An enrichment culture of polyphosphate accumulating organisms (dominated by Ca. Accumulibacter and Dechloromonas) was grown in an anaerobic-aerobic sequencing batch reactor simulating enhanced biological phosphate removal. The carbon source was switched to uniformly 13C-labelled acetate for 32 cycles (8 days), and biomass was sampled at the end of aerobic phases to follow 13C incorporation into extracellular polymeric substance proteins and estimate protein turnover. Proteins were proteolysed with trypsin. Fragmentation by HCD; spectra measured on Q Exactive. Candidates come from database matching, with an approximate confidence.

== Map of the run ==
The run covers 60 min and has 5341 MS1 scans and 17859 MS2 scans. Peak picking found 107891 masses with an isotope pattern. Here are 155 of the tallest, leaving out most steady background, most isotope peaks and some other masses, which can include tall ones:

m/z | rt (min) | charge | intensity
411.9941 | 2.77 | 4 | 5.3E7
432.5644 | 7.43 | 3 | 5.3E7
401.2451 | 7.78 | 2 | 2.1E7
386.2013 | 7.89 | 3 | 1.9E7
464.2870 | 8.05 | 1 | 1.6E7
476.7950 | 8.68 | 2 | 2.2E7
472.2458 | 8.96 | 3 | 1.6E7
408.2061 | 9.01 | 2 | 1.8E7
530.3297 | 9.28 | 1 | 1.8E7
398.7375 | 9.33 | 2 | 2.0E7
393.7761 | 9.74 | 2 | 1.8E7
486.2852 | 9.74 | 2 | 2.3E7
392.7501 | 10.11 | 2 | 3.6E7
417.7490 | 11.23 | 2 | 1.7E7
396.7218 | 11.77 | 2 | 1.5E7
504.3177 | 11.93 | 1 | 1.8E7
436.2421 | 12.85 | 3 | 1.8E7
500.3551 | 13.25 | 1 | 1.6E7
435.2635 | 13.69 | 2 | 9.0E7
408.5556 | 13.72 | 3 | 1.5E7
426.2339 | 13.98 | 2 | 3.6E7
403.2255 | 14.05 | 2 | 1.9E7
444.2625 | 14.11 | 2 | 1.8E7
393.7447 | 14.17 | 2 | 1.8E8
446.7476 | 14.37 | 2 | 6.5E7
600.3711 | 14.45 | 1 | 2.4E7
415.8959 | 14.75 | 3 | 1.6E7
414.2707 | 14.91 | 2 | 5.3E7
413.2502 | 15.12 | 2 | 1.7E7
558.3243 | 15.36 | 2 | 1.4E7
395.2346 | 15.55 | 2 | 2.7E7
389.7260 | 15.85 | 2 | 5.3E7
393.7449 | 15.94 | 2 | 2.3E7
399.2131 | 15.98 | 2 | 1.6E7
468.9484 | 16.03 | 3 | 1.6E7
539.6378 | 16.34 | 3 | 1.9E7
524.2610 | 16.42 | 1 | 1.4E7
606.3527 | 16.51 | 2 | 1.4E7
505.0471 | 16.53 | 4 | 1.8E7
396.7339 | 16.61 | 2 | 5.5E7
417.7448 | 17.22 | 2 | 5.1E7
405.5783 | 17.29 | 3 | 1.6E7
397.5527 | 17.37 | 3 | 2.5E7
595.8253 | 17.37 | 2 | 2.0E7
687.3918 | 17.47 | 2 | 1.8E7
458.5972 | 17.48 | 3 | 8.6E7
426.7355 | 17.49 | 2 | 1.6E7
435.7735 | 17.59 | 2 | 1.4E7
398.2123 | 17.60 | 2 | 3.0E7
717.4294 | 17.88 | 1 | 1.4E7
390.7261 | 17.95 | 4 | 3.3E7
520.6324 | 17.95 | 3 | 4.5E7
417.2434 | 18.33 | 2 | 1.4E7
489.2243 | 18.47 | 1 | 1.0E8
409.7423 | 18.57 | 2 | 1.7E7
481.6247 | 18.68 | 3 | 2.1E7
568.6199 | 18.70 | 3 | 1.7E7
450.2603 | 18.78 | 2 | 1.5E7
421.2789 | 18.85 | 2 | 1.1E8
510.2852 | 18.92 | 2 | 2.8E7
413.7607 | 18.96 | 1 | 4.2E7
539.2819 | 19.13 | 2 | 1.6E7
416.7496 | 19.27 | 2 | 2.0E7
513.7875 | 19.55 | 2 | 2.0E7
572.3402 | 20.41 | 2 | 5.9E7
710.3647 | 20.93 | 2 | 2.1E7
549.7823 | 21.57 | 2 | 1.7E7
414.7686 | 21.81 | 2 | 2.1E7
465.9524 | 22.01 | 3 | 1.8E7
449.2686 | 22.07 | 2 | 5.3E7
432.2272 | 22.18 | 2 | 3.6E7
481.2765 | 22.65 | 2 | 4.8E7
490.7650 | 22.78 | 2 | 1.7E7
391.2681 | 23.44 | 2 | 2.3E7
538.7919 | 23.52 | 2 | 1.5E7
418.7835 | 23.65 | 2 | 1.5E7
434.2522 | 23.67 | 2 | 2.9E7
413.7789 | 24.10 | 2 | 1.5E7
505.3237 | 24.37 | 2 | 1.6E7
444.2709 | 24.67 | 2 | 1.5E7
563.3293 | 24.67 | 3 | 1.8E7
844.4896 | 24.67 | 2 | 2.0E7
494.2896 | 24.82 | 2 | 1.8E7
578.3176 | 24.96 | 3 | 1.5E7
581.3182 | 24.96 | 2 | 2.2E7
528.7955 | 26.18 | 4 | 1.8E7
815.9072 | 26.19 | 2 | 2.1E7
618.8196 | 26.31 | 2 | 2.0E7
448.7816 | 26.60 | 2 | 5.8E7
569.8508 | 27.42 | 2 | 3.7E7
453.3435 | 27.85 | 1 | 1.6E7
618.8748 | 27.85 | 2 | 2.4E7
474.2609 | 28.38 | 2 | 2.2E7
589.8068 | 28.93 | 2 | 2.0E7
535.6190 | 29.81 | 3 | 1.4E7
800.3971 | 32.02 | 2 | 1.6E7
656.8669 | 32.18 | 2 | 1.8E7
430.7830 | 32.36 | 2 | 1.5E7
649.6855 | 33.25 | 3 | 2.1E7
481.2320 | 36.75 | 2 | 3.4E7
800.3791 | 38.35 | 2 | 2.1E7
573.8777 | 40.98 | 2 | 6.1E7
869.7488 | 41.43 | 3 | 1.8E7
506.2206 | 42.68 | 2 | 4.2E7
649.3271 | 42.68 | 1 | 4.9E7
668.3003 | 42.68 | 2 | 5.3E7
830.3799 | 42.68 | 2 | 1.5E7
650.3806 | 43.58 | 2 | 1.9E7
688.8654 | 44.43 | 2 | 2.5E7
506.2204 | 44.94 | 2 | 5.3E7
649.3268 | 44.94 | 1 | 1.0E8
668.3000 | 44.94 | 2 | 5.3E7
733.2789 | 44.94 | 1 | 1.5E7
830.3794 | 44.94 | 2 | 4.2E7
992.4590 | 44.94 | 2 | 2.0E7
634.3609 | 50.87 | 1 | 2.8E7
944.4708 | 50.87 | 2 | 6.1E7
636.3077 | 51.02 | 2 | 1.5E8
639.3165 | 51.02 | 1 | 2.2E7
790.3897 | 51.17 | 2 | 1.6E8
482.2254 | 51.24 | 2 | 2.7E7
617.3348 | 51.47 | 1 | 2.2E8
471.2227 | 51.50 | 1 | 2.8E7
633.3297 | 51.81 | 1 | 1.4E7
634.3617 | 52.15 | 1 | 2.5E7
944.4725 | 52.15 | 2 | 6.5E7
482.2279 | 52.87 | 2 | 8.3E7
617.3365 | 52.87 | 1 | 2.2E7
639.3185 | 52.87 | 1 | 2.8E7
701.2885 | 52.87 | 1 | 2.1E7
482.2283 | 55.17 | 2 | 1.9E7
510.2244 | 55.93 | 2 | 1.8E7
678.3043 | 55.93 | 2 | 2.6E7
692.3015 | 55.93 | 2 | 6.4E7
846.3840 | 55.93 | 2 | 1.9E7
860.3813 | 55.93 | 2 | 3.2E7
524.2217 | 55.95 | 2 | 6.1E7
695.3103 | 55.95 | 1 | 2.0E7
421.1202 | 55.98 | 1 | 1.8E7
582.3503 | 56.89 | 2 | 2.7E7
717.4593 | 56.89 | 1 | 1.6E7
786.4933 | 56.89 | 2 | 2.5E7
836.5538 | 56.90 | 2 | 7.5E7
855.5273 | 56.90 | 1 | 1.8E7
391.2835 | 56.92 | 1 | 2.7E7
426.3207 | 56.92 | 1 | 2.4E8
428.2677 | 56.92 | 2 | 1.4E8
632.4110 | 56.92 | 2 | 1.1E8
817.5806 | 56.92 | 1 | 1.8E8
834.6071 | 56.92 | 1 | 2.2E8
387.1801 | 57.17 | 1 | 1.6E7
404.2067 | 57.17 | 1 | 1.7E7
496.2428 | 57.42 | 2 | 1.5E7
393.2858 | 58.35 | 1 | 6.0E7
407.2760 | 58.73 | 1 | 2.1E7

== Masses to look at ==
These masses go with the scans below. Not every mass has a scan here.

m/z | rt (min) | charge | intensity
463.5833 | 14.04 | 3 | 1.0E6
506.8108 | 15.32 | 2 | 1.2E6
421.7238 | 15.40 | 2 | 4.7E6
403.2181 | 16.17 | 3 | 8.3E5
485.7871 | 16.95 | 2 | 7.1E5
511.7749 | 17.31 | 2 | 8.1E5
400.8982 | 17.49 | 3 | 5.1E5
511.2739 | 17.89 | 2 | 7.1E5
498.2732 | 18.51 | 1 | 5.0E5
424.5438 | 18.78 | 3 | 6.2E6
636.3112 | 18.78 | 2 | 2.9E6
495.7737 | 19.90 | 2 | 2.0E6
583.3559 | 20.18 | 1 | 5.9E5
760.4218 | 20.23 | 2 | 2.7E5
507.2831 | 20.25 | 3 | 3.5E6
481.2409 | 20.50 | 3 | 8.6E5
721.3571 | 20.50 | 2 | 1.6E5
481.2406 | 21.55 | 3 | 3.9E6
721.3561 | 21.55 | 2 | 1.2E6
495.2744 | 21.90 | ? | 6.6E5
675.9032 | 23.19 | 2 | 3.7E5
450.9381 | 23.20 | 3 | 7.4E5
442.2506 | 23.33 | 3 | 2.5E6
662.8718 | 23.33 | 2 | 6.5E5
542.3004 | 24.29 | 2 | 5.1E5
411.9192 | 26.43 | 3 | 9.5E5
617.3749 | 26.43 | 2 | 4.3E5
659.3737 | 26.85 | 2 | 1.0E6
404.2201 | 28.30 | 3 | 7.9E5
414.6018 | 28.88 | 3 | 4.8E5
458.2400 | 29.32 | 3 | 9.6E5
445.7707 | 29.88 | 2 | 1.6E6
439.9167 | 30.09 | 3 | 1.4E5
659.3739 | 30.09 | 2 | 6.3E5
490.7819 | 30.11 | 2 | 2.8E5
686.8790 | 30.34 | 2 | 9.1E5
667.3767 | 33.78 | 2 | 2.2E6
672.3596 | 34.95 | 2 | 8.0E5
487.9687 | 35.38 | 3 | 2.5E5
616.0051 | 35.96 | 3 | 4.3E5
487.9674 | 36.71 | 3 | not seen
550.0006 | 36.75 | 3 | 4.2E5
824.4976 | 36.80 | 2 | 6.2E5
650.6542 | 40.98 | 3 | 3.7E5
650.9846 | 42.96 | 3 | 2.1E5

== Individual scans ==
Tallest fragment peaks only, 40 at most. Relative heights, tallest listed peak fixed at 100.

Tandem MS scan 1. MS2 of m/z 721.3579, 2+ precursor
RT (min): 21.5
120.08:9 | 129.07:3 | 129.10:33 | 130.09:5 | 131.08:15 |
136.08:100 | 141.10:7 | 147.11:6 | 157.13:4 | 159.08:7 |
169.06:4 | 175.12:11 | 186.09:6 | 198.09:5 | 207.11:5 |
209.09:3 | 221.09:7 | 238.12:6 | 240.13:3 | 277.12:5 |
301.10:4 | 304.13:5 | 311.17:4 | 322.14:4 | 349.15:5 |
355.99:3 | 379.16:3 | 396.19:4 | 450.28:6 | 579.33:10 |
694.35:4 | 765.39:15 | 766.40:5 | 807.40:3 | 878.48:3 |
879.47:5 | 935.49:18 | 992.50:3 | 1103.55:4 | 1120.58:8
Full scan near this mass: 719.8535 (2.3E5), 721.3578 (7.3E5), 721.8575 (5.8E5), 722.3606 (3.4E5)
Labelled peaks: 136.08 is Imm-Y, 129.10 is y1-H2O, 935.49 is y8, 131.08 is a2, 765.39 is y6, 579.33 is y4, 120.08 is Imm-F, 1120.58 is y10, 159.08 is b2, 221.09 is int(YG), 450.28 is y3, 186.09 is int(GQ), 147.11 is y1, 304.13 is b3-H2O, 130.09 is y1-NH3, 349.15 is int(YGQ), 277.12 is int(EF), 322.14 is b3, 694.35 is y5, 1103.55 is y10-NH3, 878.48 is y7, 379.16 is b4
Putative peptide: SAYGQGLADEFRK
How sure: near certain, 99%
Also possible: none

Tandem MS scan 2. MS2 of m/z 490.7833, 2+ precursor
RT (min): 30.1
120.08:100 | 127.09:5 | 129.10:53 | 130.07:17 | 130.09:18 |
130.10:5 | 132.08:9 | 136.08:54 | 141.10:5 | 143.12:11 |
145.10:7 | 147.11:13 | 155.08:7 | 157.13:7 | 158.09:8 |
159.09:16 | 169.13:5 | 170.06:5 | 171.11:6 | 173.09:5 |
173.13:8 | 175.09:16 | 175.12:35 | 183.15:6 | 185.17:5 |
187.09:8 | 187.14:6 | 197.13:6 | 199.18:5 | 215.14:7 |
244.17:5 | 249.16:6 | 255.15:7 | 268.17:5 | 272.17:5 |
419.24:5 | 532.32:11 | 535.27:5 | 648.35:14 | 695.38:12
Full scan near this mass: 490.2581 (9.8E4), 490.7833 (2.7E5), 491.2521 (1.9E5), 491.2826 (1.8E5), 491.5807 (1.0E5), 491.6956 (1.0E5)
Labelled peaks: 120.08 is Imm-F, 136.08 is Imm-Y, 175.12 is y1, 695.38 is y5, 532.32 is y4, 158.09 is y1-NH3, 155.08 is b2-H2O, 255.15 is y2-NH3, 215.14 is int(TL), 145.10 is a2, 197.13 is int(TL-H2O), 187.14 is int(TL-CO), 419.24 is y3, 272.17 is y2, 268.17 is b3-H2O, 173.09 is b2
Putative peptide: ATLYLFPR
How sure: very likely, 95%
Also possible: none

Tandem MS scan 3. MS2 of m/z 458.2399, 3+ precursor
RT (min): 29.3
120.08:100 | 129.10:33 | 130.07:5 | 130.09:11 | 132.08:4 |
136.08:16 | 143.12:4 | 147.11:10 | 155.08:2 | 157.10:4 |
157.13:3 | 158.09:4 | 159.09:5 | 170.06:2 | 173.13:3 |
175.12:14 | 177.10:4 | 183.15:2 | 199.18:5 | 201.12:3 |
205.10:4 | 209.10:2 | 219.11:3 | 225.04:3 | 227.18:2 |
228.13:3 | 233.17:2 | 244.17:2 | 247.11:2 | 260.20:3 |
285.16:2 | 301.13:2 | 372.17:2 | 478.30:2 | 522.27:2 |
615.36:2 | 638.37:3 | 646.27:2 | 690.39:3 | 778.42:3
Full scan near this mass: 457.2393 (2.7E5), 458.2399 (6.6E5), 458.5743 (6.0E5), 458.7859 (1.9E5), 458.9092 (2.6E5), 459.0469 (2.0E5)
Labelled peaks: 120.08 is Imm-F, 129.10 is y1-H2O, 136.08 is Imm-Y, 130.09 is y1-NH3, 147.11 is y1, 177.10 is a2, 157.10 is int(GV), 205.10 is b2, 260.20 is y2, 778.42 is y6, 219.11 is int(AF), 228.13 is int(VQ), 615.36 is y5, 209.10 is int(HA), 478.30 is y4, 285.16 is int(GVQ), 301.13 is int(YH), 372.17 is int(YHA)
Putative peptide: FGVQYYHAFLK
How sure: near certain, 99%
Also possible: none

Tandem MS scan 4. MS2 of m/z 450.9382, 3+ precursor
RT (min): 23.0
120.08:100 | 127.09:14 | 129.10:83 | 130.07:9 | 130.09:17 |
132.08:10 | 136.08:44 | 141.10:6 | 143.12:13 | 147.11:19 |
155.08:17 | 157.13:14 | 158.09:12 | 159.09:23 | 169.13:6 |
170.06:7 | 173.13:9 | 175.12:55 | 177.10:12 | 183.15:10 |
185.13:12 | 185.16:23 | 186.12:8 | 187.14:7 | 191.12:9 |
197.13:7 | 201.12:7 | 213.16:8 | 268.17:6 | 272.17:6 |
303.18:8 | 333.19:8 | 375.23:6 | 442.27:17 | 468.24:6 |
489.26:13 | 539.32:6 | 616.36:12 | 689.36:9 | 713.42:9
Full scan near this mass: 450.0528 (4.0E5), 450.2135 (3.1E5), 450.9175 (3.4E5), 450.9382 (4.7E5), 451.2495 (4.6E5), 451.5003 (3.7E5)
Labelled peaks: 129.10 is y1-H2O, 147.11 is y1, 130.09 is y1-NH3, 442.27 is b4, 616.36 is y6, 713.42 is y7, 539.32 is b5
Putative peptide: KAEIPVPGIAEVK
How sure: very likely, 90%
Also possible: none

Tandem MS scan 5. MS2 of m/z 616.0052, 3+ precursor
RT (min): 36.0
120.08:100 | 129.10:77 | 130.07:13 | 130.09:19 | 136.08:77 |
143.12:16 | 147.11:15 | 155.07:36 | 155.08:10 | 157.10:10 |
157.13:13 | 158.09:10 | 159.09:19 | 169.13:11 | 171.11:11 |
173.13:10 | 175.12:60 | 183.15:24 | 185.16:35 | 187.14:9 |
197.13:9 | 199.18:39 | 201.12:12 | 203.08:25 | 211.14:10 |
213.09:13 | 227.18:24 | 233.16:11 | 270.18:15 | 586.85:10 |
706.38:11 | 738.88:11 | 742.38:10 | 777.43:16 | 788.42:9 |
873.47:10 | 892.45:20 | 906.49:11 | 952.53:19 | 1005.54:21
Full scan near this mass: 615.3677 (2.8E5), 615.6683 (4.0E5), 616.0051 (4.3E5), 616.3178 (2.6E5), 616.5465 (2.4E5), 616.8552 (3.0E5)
Labelled peaks: 129.10 is a2, 175.12 is y1, 159.09 is Imm-W, 270.18 is b3, 738.88 is y13²⁺, 158.09 is y1-NH3, 157.10 is b2, 873.47 is y16²⁺, 788.42 is y14²⁺
Putative peptide: VGLVGWRGMVGSVLMQR at M+1
How sure: likely, 75%
Also possible: none

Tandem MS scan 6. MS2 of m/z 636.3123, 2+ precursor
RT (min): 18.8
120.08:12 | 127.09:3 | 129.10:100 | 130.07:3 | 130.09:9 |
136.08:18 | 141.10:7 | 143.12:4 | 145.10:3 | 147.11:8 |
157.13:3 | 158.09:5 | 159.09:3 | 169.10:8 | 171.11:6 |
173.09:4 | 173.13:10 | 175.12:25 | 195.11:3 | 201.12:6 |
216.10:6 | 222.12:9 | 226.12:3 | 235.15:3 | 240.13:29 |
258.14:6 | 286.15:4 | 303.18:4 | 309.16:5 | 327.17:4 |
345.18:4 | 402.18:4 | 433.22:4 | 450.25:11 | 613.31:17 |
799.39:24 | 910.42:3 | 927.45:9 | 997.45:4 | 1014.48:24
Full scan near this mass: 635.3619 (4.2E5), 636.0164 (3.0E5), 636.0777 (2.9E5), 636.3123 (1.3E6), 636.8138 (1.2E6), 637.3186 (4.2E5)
Labelled peaks: 240.13 is b2-H2O, 175.12 is y1, 1014.48 is y7, 799.39 is y5, 136.08 is Imm-Y, 613.31 is y4, 120.08 is Imm-F, 450.25 is y3, 927.45 is y6, 216.10 is int(SQ), 258.14 is b2, 158.09 is y1-NH3, 286.15 is y2-NH3, 303.18 is y2, 327.17 is b3-H2O, 997.45 is y7-NH3, 402.18 is int(SQW), 433.22 is y3-NH3, 345.18 is b3, 910.42 is y6-NH3, 159.09 is Imm-W
Putative peptide: EKSQWYFQR
How sure: near certain, 99%
Also possible: none

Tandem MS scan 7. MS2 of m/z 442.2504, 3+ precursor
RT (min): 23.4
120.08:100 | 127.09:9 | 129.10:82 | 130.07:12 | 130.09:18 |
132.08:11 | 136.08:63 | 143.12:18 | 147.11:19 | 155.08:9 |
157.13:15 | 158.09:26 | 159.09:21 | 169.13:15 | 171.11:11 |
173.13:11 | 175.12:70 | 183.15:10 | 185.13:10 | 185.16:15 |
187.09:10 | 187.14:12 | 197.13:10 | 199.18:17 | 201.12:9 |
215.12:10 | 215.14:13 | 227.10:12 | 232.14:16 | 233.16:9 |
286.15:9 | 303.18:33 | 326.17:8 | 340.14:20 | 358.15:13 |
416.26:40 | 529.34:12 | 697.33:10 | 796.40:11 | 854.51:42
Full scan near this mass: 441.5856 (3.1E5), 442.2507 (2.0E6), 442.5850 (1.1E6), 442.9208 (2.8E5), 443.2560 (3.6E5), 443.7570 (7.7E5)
Labelled peaks: 175.12 is y1, 136.08 is Imm-Y, 854.51 is y8, 416.26 is y4, 303.18 is y3, 158.09 is y1-NH3, 143.12 is a2, 232.14 is y2, 157.13 is int(LA-CO), 358.15 is int(GYH), 529.34 is y5, 227.10 is int(PE), 171.11 is b2, 796.40 is b7, 185.13 is int(LA), 697.33 is b6, 215.12 is y2-NH3, 286.15 is y3-NH3, 326.17 is int(PEV)
Putative peptide: LGYHPEVILAGR
How sure: near certain, 99%
Also possible: none

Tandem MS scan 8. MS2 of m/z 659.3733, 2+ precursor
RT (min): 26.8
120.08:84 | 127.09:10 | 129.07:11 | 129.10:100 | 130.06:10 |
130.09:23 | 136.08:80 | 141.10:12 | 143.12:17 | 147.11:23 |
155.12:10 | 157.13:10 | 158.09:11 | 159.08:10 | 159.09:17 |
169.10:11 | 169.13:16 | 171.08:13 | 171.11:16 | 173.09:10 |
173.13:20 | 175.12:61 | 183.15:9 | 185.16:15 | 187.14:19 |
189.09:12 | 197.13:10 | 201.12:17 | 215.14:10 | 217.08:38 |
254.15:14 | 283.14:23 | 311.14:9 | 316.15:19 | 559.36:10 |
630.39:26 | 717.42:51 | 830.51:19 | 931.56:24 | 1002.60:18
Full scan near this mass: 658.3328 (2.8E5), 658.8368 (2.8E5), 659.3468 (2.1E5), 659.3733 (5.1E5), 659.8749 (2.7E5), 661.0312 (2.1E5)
Labelled peaks: 175.12 is y1, 717.42 is y7, 217.08 is b2, 630.39 is y6, 931.56 is y9, 830.51 is y8, 316.15 is b3, 1002.60 is y10, 189.09 is a2, 158.09 is y1-NH3, 559.36 is y5
Putative peptide: TDVATISALATVR
How sure: near certain, 99%
Also possible: none

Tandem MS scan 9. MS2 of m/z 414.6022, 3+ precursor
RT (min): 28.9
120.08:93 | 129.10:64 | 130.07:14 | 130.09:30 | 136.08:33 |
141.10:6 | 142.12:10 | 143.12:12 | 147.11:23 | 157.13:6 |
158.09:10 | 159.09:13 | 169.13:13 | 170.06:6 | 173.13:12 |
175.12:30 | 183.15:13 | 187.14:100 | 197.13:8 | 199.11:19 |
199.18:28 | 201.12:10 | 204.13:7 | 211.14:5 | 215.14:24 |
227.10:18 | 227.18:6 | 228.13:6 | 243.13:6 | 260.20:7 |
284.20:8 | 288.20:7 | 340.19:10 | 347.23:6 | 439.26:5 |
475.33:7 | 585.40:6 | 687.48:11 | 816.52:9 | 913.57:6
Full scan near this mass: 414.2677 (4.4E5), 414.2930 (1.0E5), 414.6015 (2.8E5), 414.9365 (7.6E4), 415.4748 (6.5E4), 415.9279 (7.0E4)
Labelled peaks: 187.14 is a2, 129.10 is y1-H2O, 130.09 is y1-NH3, 215.14 is b2, 147.11 is y1, 687.48 is y6, 340.19 is int(LPE), 816.52 is y7, 197.13 is b2-H2O, 260.20 is y2, 475.33 is y4, 913.57 is y8, 347.23 is y3, 439.26 is int(PELV)
Putative peptide: TLLPELVKSLK at M+1
How sure: near certain, 99%
Also possible: none

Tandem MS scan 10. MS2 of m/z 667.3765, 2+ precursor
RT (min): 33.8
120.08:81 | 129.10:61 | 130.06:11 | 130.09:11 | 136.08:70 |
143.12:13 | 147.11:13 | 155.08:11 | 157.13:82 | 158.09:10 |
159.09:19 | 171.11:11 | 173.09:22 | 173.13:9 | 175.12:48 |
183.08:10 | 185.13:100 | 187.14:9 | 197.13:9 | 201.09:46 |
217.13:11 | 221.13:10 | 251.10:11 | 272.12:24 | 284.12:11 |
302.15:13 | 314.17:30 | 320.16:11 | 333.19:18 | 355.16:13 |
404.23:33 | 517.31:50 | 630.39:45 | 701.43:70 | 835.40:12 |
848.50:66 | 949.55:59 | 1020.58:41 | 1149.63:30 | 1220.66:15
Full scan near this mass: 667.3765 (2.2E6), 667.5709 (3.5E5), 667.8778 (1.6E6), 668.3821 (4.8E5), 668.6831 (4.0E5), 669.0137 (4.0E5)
Labelled peaks: 185.13 is b2, 157.13 is a2, 120.08 is Imm-F, 701.43 is y7, 848.50 is y8, 949.55 is y9, 517.31 is y5, 175.12 is y1, 201.09 is int(AE), 630.39 is y6, 1020.58 is y10, 404.23 is y4, 1149.63 is y11, 314.17 is b3, 272.12 is int(AEA), 173.09 is int(AT), 333.19 is y3, 1220.66 is y12, 302.15 is int(ATF-H2O), 320.16 is int(ATF), 155.08 is int(AT-H2O), 158.09 is y1-NH3, 183.08 is int(AE-H2O)
Putative peptide: IAEATFAILASAR
How sure: near certain, 99%
Also possible: none

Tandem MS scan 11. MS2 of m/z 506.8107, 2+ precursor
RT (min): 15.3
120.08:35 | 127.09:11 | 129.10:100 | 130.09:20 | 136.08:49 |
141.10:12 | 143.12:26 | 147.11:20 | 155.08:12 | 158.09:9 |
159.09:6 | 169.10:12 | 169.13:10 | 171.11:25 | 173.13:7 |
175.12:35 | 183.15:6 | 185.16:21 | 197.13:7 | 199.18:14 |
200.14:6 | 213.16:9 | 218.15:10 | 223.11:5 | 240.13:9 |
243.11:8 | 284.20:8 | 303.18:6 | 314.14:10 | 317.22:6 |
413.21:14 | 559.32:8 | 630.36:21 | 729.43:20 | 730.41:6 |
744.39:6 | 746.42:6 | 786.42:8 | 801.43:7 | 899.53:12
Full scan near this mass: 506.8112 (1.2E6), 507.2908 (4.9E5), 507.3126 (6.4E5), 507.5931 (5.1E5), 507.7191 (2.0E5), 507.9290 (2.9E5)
Labelled peaks: 129.10 is y1-H2O, 143.12 is a2, 171.11 is b2, 630.36 is y6, 130.09 is y1-NH3, 147.11 is y1, 729.43 is y7, 413.21 is int(VANQ), 899.53 is y9, 314.14 is int(ANQ), 218.15 is y2, 559.32 is y5, 284.20 is b3, 317.22 is y3, 200.14 is y2-H2O
Putative peptide: IGIVANQVAK
How sure: near certain, 99%
Also possible: none

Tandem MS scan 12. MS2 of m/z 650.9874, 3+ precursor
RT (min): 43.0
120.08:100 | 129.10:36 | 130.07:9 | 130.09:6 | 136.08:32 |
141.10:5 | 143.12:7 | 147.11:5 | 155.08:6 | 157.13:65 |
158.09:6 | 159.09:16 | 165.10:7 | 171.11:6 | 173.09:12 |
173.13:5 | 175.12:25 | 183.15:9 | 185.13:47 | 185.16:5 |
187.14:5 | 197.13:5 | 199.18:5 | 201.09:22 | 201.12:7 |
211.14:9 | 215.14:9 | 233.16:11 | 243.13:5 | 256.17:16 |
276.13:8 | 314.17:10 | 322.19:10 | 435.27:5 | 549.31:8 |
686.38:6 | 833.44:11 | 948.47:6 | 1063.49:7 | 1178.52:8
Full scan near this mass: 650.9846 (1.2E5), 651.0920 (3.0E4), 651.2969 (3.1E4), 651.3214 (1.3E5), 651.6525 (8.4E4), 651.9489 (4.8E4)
Labelled peaks: 120.08 is Imm-F, 157.13 is a2, 185.13 is b2, 175.12 is y1, 201.09 is int(AE), 256.17 is b3, 173.09 is int(AE-CO), 833.44 is y6, 322.19 is y2, 314.17 is int(LAE), 215.14 is int(EL-CO), 549.31 is y4, 1178.52 is y9, 276.13 is int(FQ), 1063.49 is y8, 948.47 is y7, 158.09 is y1-NH3, 686.38 is y5, 435.27 is y3, 243.13 is int(EL)
Putative peptide: ALAELFQDN(deam)DFHNIFR
How sure: likely, 75%
Also possible: ALAELFQDNDFHNIFR at M+1 (long shot, 15%)

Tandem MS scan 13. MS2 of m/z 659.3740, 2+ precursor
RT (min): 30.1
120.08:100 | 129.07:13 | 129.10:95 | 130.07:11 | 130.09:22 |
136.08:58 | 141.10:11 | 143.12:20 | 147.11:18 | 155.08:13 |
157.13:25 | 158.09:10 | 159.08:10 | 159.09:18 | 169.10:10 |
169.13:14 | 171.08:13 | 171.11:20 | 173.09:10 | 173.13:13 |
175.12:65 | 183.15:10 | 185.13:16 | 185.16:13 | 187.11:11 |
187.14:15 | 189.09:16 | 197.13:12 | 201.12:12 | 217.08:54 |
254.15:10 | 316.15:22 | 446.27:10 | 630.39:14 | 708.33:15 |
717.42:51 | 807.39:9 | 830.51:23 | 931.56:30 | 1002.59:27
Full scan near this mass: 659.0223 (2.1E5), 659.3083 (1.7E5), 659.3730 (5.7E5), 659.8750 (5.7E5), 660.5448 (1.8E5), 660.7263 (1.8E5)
Same precursor as scan 8, but 3 min later. Shared peaks include that scan's b2, b3, y1, y6, y7, y8, y9 and y10.
Labelled peaks: 175.12 is y1, 217.08 is b2, 717.42 is y7, 931.56 is y9, 1002.59 is y10, 830.51 is y8, 316.15 is b3, 189.09 is a2, 630.39 is y6, 446.27 is y4, 158.09 is y1-NH3
Putative peptide: TDVATISALATVR
How sure: near certain, 99%
Also possible: none

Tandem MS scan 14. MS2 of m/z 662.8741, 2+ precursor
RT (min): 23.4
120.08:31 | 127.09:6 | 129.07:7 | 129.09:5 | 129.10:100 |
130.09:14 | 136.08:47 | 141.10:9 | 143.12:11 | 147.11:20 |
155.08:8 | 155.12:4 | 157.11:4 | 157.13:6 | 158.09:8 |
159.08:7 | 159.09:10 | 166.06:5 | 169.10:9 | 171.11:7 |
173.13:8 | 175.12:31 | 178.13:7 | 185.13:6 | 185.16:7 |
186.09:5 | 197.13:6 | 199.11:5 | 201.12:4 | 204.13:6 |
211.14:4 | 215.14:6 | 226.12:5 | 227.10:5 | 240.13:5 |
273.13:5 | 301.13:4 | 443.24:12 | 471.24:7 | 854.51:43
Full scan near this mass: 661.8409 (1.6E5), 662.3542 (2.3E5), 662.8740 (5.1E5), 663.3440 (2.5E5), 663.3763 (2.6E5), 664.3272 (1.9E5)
Same neutral mass as scan 7, at another charge and at about the same time. Recurring here: that scan's b2, y1 and y8.
Labelled peaks: 136.08 is Imm-Y, 854.51 is y8, 175.12 is y1, 443.24 is a4, 143.12 is a2, 158.09 is y1-NH3, 471.24 is b4, 171.11 is b2, 157.11 is y1-H2O
Putative peptide: LGYHPEVILAGR
How sure: very likely, 90%
Also possible: none

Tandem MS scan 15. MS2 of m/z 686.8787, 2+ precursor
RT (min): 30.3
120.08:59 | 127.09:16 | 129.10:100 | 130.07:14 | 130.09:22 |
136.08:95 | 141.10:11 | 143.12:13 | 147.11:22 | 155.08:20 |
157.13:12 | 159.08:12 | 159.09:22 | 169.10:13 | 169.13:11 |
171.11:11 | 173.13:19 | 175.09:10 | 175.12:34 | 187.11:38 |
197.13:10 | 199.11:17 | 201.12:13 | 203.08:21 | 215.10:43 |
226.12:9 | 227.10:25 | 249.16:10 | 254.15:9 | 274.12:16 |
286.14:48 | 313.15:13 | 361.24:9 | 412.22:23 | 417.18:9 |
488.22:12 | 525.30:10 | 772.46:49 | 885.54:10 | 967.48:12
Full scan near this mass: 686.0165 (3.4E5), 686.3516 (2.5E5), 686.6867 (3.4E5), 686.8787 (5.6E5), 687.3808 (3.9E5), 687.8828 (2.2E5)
Labelled peaks: 129.10 is y1-H2O, 772.46 is y8, 286.14 is b3, 215.10 is b2, 187.11 is a2, 412.22 is int(PGSAV), 130.09 is y1-NH3, 147.11 is y1, 274.12 is int(AMA), 313.15 is int(PGSA), 488.22 is b5, 525.30 is int(PGSAVI), 885.54 is y9, 361.24 is y3, 417.18 is b4
Putative peptide: DVAMALPGSAVITK
How sure: near certain, 99%
Also possible: none

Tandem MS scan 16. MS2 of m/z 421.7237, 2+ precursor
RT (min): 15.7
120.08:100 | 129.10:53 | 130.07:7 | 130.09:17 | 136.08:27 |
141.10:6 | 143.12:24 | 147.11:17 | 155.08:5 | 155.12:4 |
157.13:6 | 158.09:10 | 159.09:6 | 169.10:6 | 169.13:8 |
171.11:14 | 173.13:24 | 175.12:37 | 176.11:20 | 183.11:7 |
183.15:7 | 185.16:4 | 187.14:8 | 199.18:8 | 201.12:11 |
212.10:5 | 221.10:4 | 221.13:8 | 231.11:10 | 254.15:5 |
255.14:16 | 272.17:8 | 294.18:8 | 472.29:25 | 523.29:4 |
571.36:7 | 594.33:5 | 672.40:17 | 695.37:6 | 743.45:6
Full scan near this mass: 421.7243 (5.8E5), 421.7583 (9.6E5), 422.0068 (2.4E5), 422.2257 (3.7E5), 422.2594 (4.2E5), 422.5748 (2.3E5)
Labelled peaks: 120.08 is Imm-F, 129.10 is y1-H2O, 147.11 is y1, 130.09 is y1-NH3, 231.11 is b2-H2O, 294.18 is y2, 221.13 is a2, 695.37 is y7, 594.33 is y6, 523.29 is y5
Putative peptide: FTAGTAFK
How sure: near certain, 99%
Also possible: none

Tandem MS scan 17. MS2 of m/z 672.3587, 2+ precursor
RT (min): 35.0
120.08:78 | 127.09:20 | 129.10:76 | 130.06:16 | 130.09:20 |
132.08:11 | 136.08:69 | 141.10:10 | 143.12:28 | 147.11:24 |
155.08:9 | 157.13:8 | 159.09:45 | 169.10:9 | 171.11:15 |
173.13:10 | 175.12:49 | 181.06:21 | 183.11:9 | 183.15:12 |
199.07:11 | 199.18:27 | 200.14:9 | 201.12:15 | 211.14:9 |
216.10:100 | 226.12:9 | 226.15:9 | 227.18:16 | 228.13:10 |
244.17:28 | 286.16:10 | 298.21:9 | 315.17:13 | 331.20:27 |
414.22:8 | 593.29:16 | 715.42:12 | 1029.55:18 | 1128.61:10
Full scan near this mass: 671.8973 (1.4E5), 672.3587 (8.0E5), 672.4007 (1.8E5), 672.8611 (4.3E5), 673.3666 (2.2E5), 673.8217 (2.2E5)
Labelled peaks: 216.10 is b2, 129.10 is y1-H2O, 159.09 is Imm-W, 244.17 is y2, 331.20 is y3, 147.11 is y1, 130.09 is y1-NH3, 1029.55 is y8, 715.42 is y6, 199.07 is b2-NH3, 1128.61 is y9, 226.15 is y2-H2O
Putative peptide: SQVWQWVVSPK
How sure: near certain, 99%
Also possible: none

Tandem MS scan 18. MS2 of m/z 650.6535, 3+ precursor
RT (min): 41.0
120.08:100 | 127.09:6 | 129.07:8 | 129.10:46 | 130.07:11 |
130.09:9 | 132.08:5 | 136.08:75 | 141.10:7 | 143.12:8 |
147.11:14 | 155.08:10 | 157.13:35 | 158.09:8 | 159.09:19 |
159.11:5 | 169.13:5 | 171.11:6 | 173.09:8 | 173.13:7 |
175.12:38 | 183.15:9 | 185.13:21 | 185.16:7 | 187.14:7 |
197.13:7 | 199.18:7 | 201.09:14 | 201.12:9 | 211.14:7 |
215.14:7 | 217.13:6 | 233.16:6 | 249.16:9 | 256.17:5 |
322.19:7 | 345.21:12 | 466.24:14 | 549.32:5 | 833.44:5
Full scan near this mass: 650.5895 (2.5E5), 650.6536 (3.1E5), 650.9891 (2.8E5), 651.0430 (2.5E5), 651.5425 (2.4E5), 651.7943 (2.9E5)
Labelled peaks: 120.08 is Imm-F, 175.12 is y1, 157.13 is a2, 185.13 is b2, 158.09 is y1-NH3, 322.19 is y2, 549.32 is y4, 256.17 is b3, 833.44 is y6
Putative peptide: ALAELFQDNDFHNIFR
How sure: very likely, 90%
Also possible: none

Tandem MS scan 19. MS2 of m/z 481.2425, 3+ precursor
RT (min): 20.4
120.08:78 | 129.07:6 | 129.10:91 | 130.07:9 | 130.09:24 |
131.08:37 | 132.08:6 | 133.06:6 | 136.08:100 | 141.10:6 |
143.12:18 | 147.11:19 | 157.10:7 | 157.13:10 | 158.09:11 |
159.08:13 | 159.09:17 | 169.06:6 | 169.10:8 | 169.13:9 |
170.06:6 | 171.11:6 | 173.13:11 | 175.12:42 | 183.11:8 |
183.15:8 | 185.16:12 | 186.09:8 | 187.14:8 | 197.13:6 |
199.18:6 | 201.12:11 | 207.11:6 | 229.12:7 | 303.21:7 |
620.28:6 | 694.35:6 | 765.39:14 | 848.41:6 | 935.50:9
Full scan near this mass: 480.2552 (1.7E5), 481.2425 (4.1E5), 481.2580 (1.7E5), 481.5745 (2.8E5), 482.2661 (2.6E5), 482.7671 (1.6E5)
Same neutral mass as scan 1, at another charge. Recurring here: that scan's b2, y1, y5, y6 and y8.
Labelled peaks: 136.08 is Imm-Y, 129.10 is y1-H2O, 120.08 is Imm-F, 131.08 is a2, 130.09 is y1-NH3, 147.11 is y1, 143.12 is int(GL-CO), 765.39 is y6, 159.08 is b2, 158.09 is int(GQ-CO), 935.50 is y8, 186.09 is int(GQ), 303.21 is y2, 694.35 is y5, 171.11 is int(GL)
Putative peptide: SAYGQGLADEFRK
How sure: near certain, 99%
Also possible: none

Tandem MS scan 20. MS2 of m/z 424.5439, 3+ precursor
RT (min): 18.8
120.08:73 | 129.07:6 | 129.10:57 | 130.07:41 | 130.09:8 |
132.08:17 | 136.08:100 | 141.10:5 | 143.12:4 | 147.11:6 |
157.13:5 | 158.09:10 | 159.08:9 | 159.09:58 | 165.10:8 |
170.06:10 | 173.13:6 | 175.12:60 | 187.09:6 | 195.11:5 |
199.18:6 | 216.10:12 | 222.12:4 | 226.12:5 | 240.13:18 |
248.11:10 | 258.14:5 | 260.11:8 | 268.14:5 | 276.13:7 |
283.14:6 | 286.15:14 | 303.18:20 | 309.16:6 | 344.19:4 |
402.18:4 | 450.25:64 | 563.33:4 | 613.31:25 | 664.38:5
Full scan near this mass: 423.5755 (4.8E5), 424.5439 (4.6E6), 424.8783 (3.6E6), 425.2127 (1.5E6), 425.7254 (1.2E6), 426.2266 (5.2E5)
The same neutral mass as scan 6, at another charge and at about the same time. Recurring here: that scan's b2, y1, y2, y3 and y4.
Labelled peaks: 136.08 is Imm-Y, 120.08 is Imm-F, 450.25 is y3, 175.12 is y1, 159.09 is Imm-W, 613.31 is y4, 303.18 is y2, 240.13 is b2-H2O, 286.15 is y2-NH3, 216.10 is int(SQ), 158.09 is y1-NH3, 276.13 is int(FQ), 258.14 is b2, 344.19 is int(KSQ), 402.18 is int(SQW)
Putative peptide: EKSQWYFQR
How sure: near certain, 98%
Also possible: none

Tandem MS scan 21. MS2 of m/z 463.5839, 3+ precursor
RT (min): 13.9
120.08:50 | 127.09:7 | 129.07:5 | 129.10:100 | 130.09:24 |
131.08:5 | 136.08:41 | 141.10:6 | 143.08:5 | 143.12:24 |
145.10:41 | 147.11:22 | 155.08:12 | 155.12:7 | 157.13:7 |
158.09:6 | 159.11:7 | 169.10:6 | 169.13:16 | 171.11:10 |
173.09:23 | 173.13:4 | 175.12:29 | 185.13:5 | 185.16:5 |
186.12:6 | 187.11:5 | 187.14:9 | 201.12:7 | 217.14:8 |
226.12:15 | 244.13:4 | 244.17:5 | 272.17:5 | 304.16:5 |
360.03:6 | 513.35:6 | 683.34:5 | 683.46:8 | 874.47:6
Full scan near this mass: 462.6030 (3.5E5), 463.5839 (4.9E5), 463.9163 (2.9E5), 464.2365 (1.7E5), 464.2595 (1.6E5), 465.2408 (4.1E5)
Labelled peaks: 129.10 is y1-H2O, 145.10 is a2, 130.09 is y1-NH3, 173.09 is b2, 147.11 is y1, 226.12 is b3-H2O, 155.08 is b2-H2O, 159.11 is y3²⁺, 201.12 is y2-NH3, 874.47 is y9, 683.34 is b8-H2O, 244.13 is b3
Putative peptide: TAATAVADAGKDVAK
How sure: very likely, 90%
Also possible: none

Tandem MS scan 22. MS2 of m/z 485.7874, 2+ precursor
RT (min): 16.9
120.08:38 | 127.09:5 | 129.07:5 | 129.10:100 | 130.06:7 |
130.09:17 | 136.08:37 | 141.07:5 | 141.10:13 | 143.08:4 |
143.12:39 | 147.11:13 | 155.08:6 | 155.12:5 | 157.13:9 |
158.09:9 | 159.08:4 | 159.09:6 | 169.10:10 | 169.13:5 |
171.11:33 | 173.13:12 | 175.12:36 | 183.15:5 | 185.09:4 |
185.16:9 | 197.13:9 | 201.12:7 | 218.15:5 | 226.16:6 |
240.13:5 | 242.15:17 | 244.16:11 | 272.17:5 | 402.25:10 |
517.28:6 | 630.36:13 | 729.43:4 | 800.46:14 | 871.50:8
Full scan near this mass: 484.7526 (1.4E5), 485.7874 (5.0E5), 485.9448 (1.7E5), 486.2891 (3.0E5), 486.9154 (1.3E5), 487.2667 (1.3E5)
Labelled peaks: 143.12 is a2, 175.12 is y1, 171.11 is b2, 242.15 is b3, 800.46 is y7, 630.36 is y5, 402.25 is y3, 158.09 is y1-NH3, 871.50 is y8, 517.28 is y4, 729.43 is y6
Putative peptide: VAAVLDQVR
How sure: near certain, 99%
Also possible: none

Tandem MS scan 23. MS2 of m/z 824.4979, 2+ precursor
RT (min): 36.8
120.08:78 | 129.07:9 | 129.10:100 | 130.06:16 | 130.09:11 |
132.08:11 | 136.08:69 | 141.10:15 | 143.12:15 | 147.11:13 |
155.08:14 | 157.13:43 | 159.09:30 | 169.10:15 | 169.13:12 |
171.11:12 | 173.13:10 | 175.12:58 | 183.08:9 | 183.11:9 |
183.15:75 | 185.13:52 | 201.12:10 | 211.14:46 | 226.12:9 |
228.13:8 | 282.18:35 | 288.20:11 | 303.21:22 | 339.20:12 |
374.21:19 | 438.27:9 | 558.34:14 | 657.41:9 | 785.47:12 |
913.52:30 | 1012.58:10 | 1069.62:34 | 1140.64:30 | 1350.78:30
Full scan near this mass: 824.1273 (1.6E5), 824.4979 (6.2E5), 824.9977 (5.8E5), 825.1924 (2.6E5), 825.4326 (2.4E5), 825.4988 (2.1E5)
Labelled peaks: 175.12 is y1, 185.13 is b2, 157.13 is a2, 282.18 is int(PLA), 1069.62 is y10, 913.52 is y8, 1350.78 is y13, 1140.64 is y11, 374.21 is y3, 558.34 is y5, 339.20 is int(PLAG), 785.47 is y7, 1012.58 is y9, 438.27 is int(PLAGV), 657.41 is y6, 228.13 is int(AGV)
Putative peptide: ALLPLAGVQQVALAQR
How sure: near certain, 99%
Also possible: none

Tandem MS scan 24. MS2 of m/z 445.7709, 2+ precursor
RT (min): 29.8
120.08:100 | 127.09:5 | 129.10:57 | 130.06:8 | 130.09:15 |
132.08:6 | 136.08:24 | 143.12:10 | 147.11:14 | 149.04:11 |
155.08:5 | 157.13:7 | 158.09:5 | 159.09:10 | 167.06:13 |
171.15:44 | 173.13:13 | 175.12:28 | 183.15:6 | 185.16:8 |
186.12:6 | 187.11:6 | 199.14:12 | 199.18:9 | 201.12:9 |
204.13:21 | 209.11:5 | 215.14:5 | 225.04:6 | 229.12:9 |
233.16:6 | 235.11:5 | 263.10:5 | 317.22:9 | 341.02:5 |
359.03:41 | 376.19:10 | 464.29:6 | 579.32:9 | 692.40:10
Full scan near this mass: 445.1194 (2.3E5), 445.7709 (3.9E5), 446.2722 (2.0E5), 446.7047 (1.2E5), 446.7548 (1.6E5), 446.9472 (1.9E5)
Labelled peaks: 120.08 is Imm-F, 129.10 is y1-H2O, 171.15 is a2, 204.13 is y2, 130.09 is y1-NH3, 147.11 is y1, 199.14 is b2, 376.19 is int(IDF), 692.40 is y6, 579.32 is y5, 229.12 is int(ID), 317.22 is y3, 201.12 is int(ID-CO), 464.29 is y4, 186.12 is y2-H2O, 187.11 is y2-NH3, 263.10 is int(DF), 235.11 is int(DF-CO)
Putative peptide: VVIDFLGK
How sure: near certain, 99%
Also possible: none

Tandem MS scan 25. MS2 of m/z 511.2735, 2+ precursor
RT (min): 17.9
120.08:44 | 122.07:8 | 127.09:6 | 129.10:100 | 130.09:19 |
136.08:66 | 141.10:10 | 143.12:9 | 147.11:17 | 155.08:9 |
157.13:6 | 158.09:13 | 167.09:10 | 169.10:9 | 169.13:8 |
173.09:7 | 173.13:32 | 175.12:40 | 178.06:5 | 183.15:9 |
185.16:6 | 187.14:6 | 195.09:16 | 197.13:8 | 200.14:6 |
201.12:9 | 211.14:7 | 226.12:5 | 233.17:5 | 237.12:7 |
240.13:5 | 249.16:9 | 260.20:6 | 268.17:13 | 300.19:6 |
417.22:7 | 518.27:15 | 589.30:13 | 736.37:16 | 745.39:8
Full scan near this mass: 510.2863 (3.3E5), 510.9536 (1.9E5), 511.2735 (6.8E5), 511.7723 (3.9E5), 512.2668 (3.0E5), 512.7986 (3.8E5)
Labelled peaks: 120.08 is Imm-F, 175.12 is y1, 736.37 is y8, 518.27 is y6, 268.17 is b3-H2O, 158.09 is y1-NH3, 589.30 is y7, 155.08 is b2-H2O, 173.09 is b2, 417.22 is y5
Putative peptide: ATIFATGGAGR
How sure: near certain, 99%
Also possible: none

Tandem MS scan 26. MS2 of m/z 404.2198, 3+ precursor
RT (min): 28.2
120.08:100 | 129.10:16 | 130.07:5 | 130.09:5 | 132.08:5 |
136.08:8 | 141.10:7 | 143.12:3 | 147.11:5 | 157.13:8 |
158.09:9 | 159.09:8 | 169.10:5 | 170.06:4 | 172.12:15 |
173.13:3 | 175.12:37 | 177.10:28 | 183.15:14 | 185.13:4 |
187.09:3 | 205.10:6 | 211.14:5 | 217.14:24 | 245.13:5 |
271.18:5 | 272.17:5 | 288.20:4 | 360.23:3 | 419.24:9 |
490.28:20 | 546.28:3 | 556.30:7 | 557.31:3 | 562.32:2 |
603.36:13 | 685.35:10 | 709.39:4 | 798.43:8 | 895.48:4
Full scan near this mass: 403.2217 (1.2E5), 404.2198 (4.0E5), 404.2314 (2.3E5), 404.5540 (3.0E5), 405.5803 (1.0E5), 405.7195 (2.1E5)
Labelled peaks: 175.12 is y1, 217.14 is a2, 685.35 is y5, 158.09 is y1-NH3, 419.24 is y3, 798.43 is y6, 556.30 is y4, 271.18 is y2-NH3, 245.13 is b2, 288.20 is y2, 895.48 is y7
Putative peptide: MLAPIEHMLR
How sure: toss-up, 50%
Also possible: MLAPLEHMLR (toss-up, 50%)

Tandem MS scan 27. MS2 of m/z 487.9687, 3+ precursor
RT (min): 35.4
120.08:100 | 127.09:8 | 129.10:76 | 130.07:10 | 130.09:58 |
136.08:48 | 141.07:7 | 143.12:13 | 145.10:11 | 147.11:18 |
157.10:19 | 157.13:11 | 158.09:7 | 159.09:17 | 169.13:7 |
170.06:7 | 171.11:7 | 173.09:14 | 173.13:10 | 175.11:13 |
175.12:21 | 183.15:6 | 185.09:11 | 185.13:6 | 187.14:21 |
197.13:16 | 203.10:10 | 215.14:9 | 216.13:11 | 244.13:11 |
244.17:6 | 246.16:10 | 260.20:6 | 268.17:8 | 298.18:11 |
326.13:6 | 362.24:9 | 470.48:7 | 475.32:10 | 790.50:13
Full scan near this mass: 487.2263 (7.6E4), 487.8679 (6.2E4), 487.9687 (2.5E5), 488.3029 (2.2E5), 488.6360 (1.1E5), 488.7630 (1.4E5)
Labelled peaks: 129.10 is y1-H2O, 130.09 is y1-NH3, 147.11 is y1, 790.50 is y7, 175.11 is a2, 298.18 is b3-H2O, 185.09 is b2-H2O, 244.13 is int(TAA), 203.10 is b2, 475.32 is y4, 362.24 is y3
Putative peptide: TTLTAAITTILSKK
How sure: very likely, 90%
Also possible: none

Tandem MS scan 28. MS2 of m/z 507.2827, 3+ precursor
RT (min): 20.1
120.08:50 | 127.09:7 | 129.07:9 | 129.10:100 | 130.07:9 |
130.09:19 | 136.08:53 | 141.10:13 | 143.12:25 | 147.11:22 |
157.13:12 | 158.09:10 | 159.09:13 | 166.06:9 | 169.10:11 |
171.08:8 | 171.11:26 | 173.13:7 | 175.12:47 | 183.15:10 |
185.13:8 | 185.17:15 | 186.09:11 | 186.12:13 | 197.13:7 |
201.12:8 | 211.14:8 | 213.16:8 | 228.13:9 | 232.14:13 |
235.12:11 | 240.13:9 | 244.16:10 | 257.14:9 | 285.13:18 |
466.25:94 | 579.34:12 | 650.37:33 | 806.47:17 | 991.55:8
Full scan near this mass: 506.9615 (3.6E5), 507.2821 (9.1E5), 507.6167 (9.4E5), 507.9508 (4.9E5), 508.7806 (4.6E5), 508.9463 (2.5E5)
Labelled peaks: 466.25 is y4, 175.12 is y1, 650.37 is y6, 171.11 is b2, 143.12 is a2, 806.47 is y8, 232.14 is y2, 579.34 is y5, 158.09 is y1-NH3, 240.13 is b3-H2O, 228.13 is int(GLG), 991.55 is y10
Putative peptide: LGSTGLGQGVAIPHGR
How sure: near certain, 99%
Also possible: none

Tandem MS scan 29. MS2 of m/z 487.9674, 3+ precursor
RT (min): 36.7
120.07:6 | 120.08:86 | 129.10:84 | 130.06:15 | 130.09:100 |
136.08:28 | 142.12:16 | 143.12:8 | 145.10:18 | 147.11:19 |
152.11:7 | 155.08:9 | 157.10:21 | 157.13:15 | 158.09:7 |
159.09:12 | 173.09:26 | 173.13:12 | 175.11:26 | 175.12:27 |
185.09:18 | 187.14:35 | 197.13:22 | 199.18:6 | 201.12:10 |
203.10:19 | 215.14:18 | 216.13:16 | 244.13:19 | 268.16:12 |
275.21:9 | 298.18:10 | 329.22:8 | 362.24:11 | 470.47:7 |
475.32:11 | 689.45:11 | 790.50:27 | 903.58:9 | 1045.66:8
Same precursor as scan 27. The peaks in common include that scan's b2, y1, y3, y4 and y7.
Labelled peaks: 130.09 is y1-NH3, 129.10 is y1-H2O, 790.50 is y7, 175.11 is a2, 203.10 is b2, 147.11 is y1, 244.13 is int(TAA), 185.09 is b2-H2O, 362.24 is y3, 689.45 is y6, 475.32 is y4, 298.18 is b3-H2O, 275.21 is y2, 903.58 is y8, 329.22 is int(LSK), 1045.66 is y10
Putative peptide: TTLTAAITTILSKK
How sure: near certain, 99%
Also possible: none

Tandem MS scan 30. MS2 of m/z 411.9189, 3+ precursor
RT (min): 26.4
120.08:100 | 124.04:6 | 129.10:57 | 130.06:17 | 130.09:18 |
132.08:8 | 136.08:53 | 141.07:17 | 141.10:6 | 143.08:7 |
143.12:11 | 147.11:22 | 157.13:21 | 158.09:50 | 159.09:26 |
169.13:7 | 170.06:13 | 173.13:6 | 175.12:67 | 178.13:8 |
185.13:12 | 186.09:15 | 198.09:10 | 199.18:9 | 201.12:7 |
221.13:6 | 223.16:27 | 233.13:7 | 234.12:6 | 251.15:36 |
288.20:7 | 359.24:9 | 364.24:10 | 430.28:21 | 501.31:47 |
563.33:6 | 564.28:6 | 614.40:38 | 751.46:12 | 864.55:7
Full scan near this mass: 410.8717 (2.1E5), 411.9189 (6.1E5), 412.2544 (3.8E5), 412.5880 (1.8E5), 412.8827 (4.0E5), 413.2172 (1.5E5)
Labelled peaks: 175.12 is y1, 158.09 is a2, 501.31 is y5, 614.40 is y6, 430.28 is y4, 186.09 is b2, 751.46 is y7, 364.24 is int(LLH), 359.24 is y3, 288.20 is y2, 864.55 is y8
Putative peptide: NAALLHIAAAIR
How sure: near certain, 99%
Also possible: none

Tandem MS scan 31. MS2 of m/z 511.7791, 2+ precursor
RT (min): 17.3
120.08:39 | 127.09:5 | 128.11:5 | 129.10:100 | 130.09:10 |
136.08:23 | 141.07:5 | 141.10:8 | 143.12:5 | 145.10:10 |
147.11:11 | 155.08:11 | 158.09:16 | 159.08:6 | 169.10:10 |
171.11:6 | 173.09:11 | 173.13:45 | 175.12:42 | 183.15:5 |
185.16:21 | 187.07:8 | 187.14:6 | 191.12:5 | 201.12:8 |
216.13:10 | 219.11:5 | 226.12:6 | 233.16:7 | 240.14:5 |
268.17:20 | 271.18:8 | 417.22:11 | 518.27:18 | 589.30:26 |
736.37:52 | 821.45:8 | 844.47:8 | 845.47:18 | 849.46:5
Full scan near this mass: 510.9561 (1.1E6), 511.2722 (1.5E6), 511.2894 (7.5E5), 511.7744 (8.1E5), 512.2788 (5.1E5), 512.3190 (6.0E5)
Labelled peaks: 736.37 is y8, 175.12 is y1, 120.08 is Imm-F, 589.30 is y7, 268.17 is b3-H2O, 518.27 is y6, 158.09 is y1-NH3, 173.09 is b2, 417.22 is y5, 155.08 is b2-H2O, 145.10 is a2, 159.08 is int(TG), 219.11 is int(FA), 849.46 is y9, 141.07 is int(TG-H2O), 191.12 is int(FA-CO)
Putative peptide: ATIFATGGAGR at M+1
How sure: near certain, 99%
Also possible: none

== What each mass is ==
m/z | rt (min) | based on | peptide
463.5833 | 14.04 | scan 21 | TAATAVADAGKDVAK
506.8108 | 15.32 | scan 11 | IGIVANQVAK
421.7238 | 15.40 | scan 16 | FTAGTAFK
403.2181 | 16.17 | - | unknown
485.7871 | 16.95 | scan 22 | VAAVLDQVR
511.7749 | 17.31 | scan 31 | ATIFATGGAGR at M+1
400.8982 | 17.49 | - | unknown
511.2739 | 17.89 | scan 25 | ATIFATGGAGR
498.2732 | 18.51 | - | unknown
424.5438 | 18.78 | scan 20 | EKSQWYFQR
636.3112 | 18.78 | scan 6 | EKSQWYFQR
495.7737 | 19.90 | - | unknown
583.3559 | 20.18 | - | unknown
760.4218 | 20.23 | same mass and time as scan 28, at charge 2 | LGSTGLGQGVAIPHGR
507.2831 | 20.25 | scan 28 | LGSTGLGQGVAIPHGR
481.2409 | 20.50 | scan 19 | SAYGQGLADEFRK
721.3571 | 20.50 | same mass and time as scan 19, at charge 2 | SAYGQGLADEFRK
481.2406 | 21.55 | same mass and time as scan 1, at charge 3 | SAYGQGLADEFRK
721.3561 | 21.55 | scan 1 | SAYGQGLADEFRK
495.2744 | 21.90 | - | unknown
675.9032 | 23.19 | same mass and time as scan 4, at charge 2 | KAEIPVPGIAEVK
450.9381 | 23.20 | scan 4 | KAEIPVPGIAEVK
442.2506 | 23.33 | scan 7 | LGYHPEVILAGR
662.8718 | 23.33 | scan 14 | LGYHPEVILAGR
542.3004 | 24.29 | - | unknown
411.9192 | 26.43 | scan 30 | NAALLHIAAAIR
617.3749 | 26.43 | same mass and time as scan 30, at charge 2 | NAALLHIAAAIR
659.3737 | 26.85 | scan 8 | TDVATISALATVR
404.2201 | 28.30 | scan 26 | MLAPIEHMLR (I or L uncertain)
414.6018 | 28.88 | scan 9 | TLLPELVKSLK at M+1
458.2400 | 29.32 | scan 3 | FGVQYYHAFLK
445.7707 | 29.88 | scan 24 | VVIDFLGK
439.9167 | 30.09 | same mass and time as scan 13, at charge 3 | TDVATISALATVR
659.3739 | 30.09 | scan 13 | TDVATISALATVR
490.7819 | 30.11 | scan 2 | ATLYLFPR
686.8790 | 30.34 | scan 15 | DVAMALPGSAVITK
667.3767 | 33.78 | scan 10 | IAEATFAILASAR
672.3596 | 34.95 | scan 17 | SQVWQWVVSPK
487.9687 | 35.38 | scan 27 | TTLTAAITTILSKK
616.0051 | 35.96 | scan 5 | VGLVGWRGMVGSVLMQR at M+1 (uncertain)
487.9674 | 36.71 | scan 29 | TTLTAAITTILSKK
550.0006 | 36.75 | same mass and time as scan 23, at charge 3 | ALLPLAGVQQVALAQR
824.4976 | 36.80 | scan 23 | ALLPLAGVQQVALAQR
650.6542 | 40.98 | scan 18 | ALAELFQDNDFHNIFR
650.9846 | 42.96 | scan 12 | ALAELFQDN(deam)DFHNIFR (uncertain)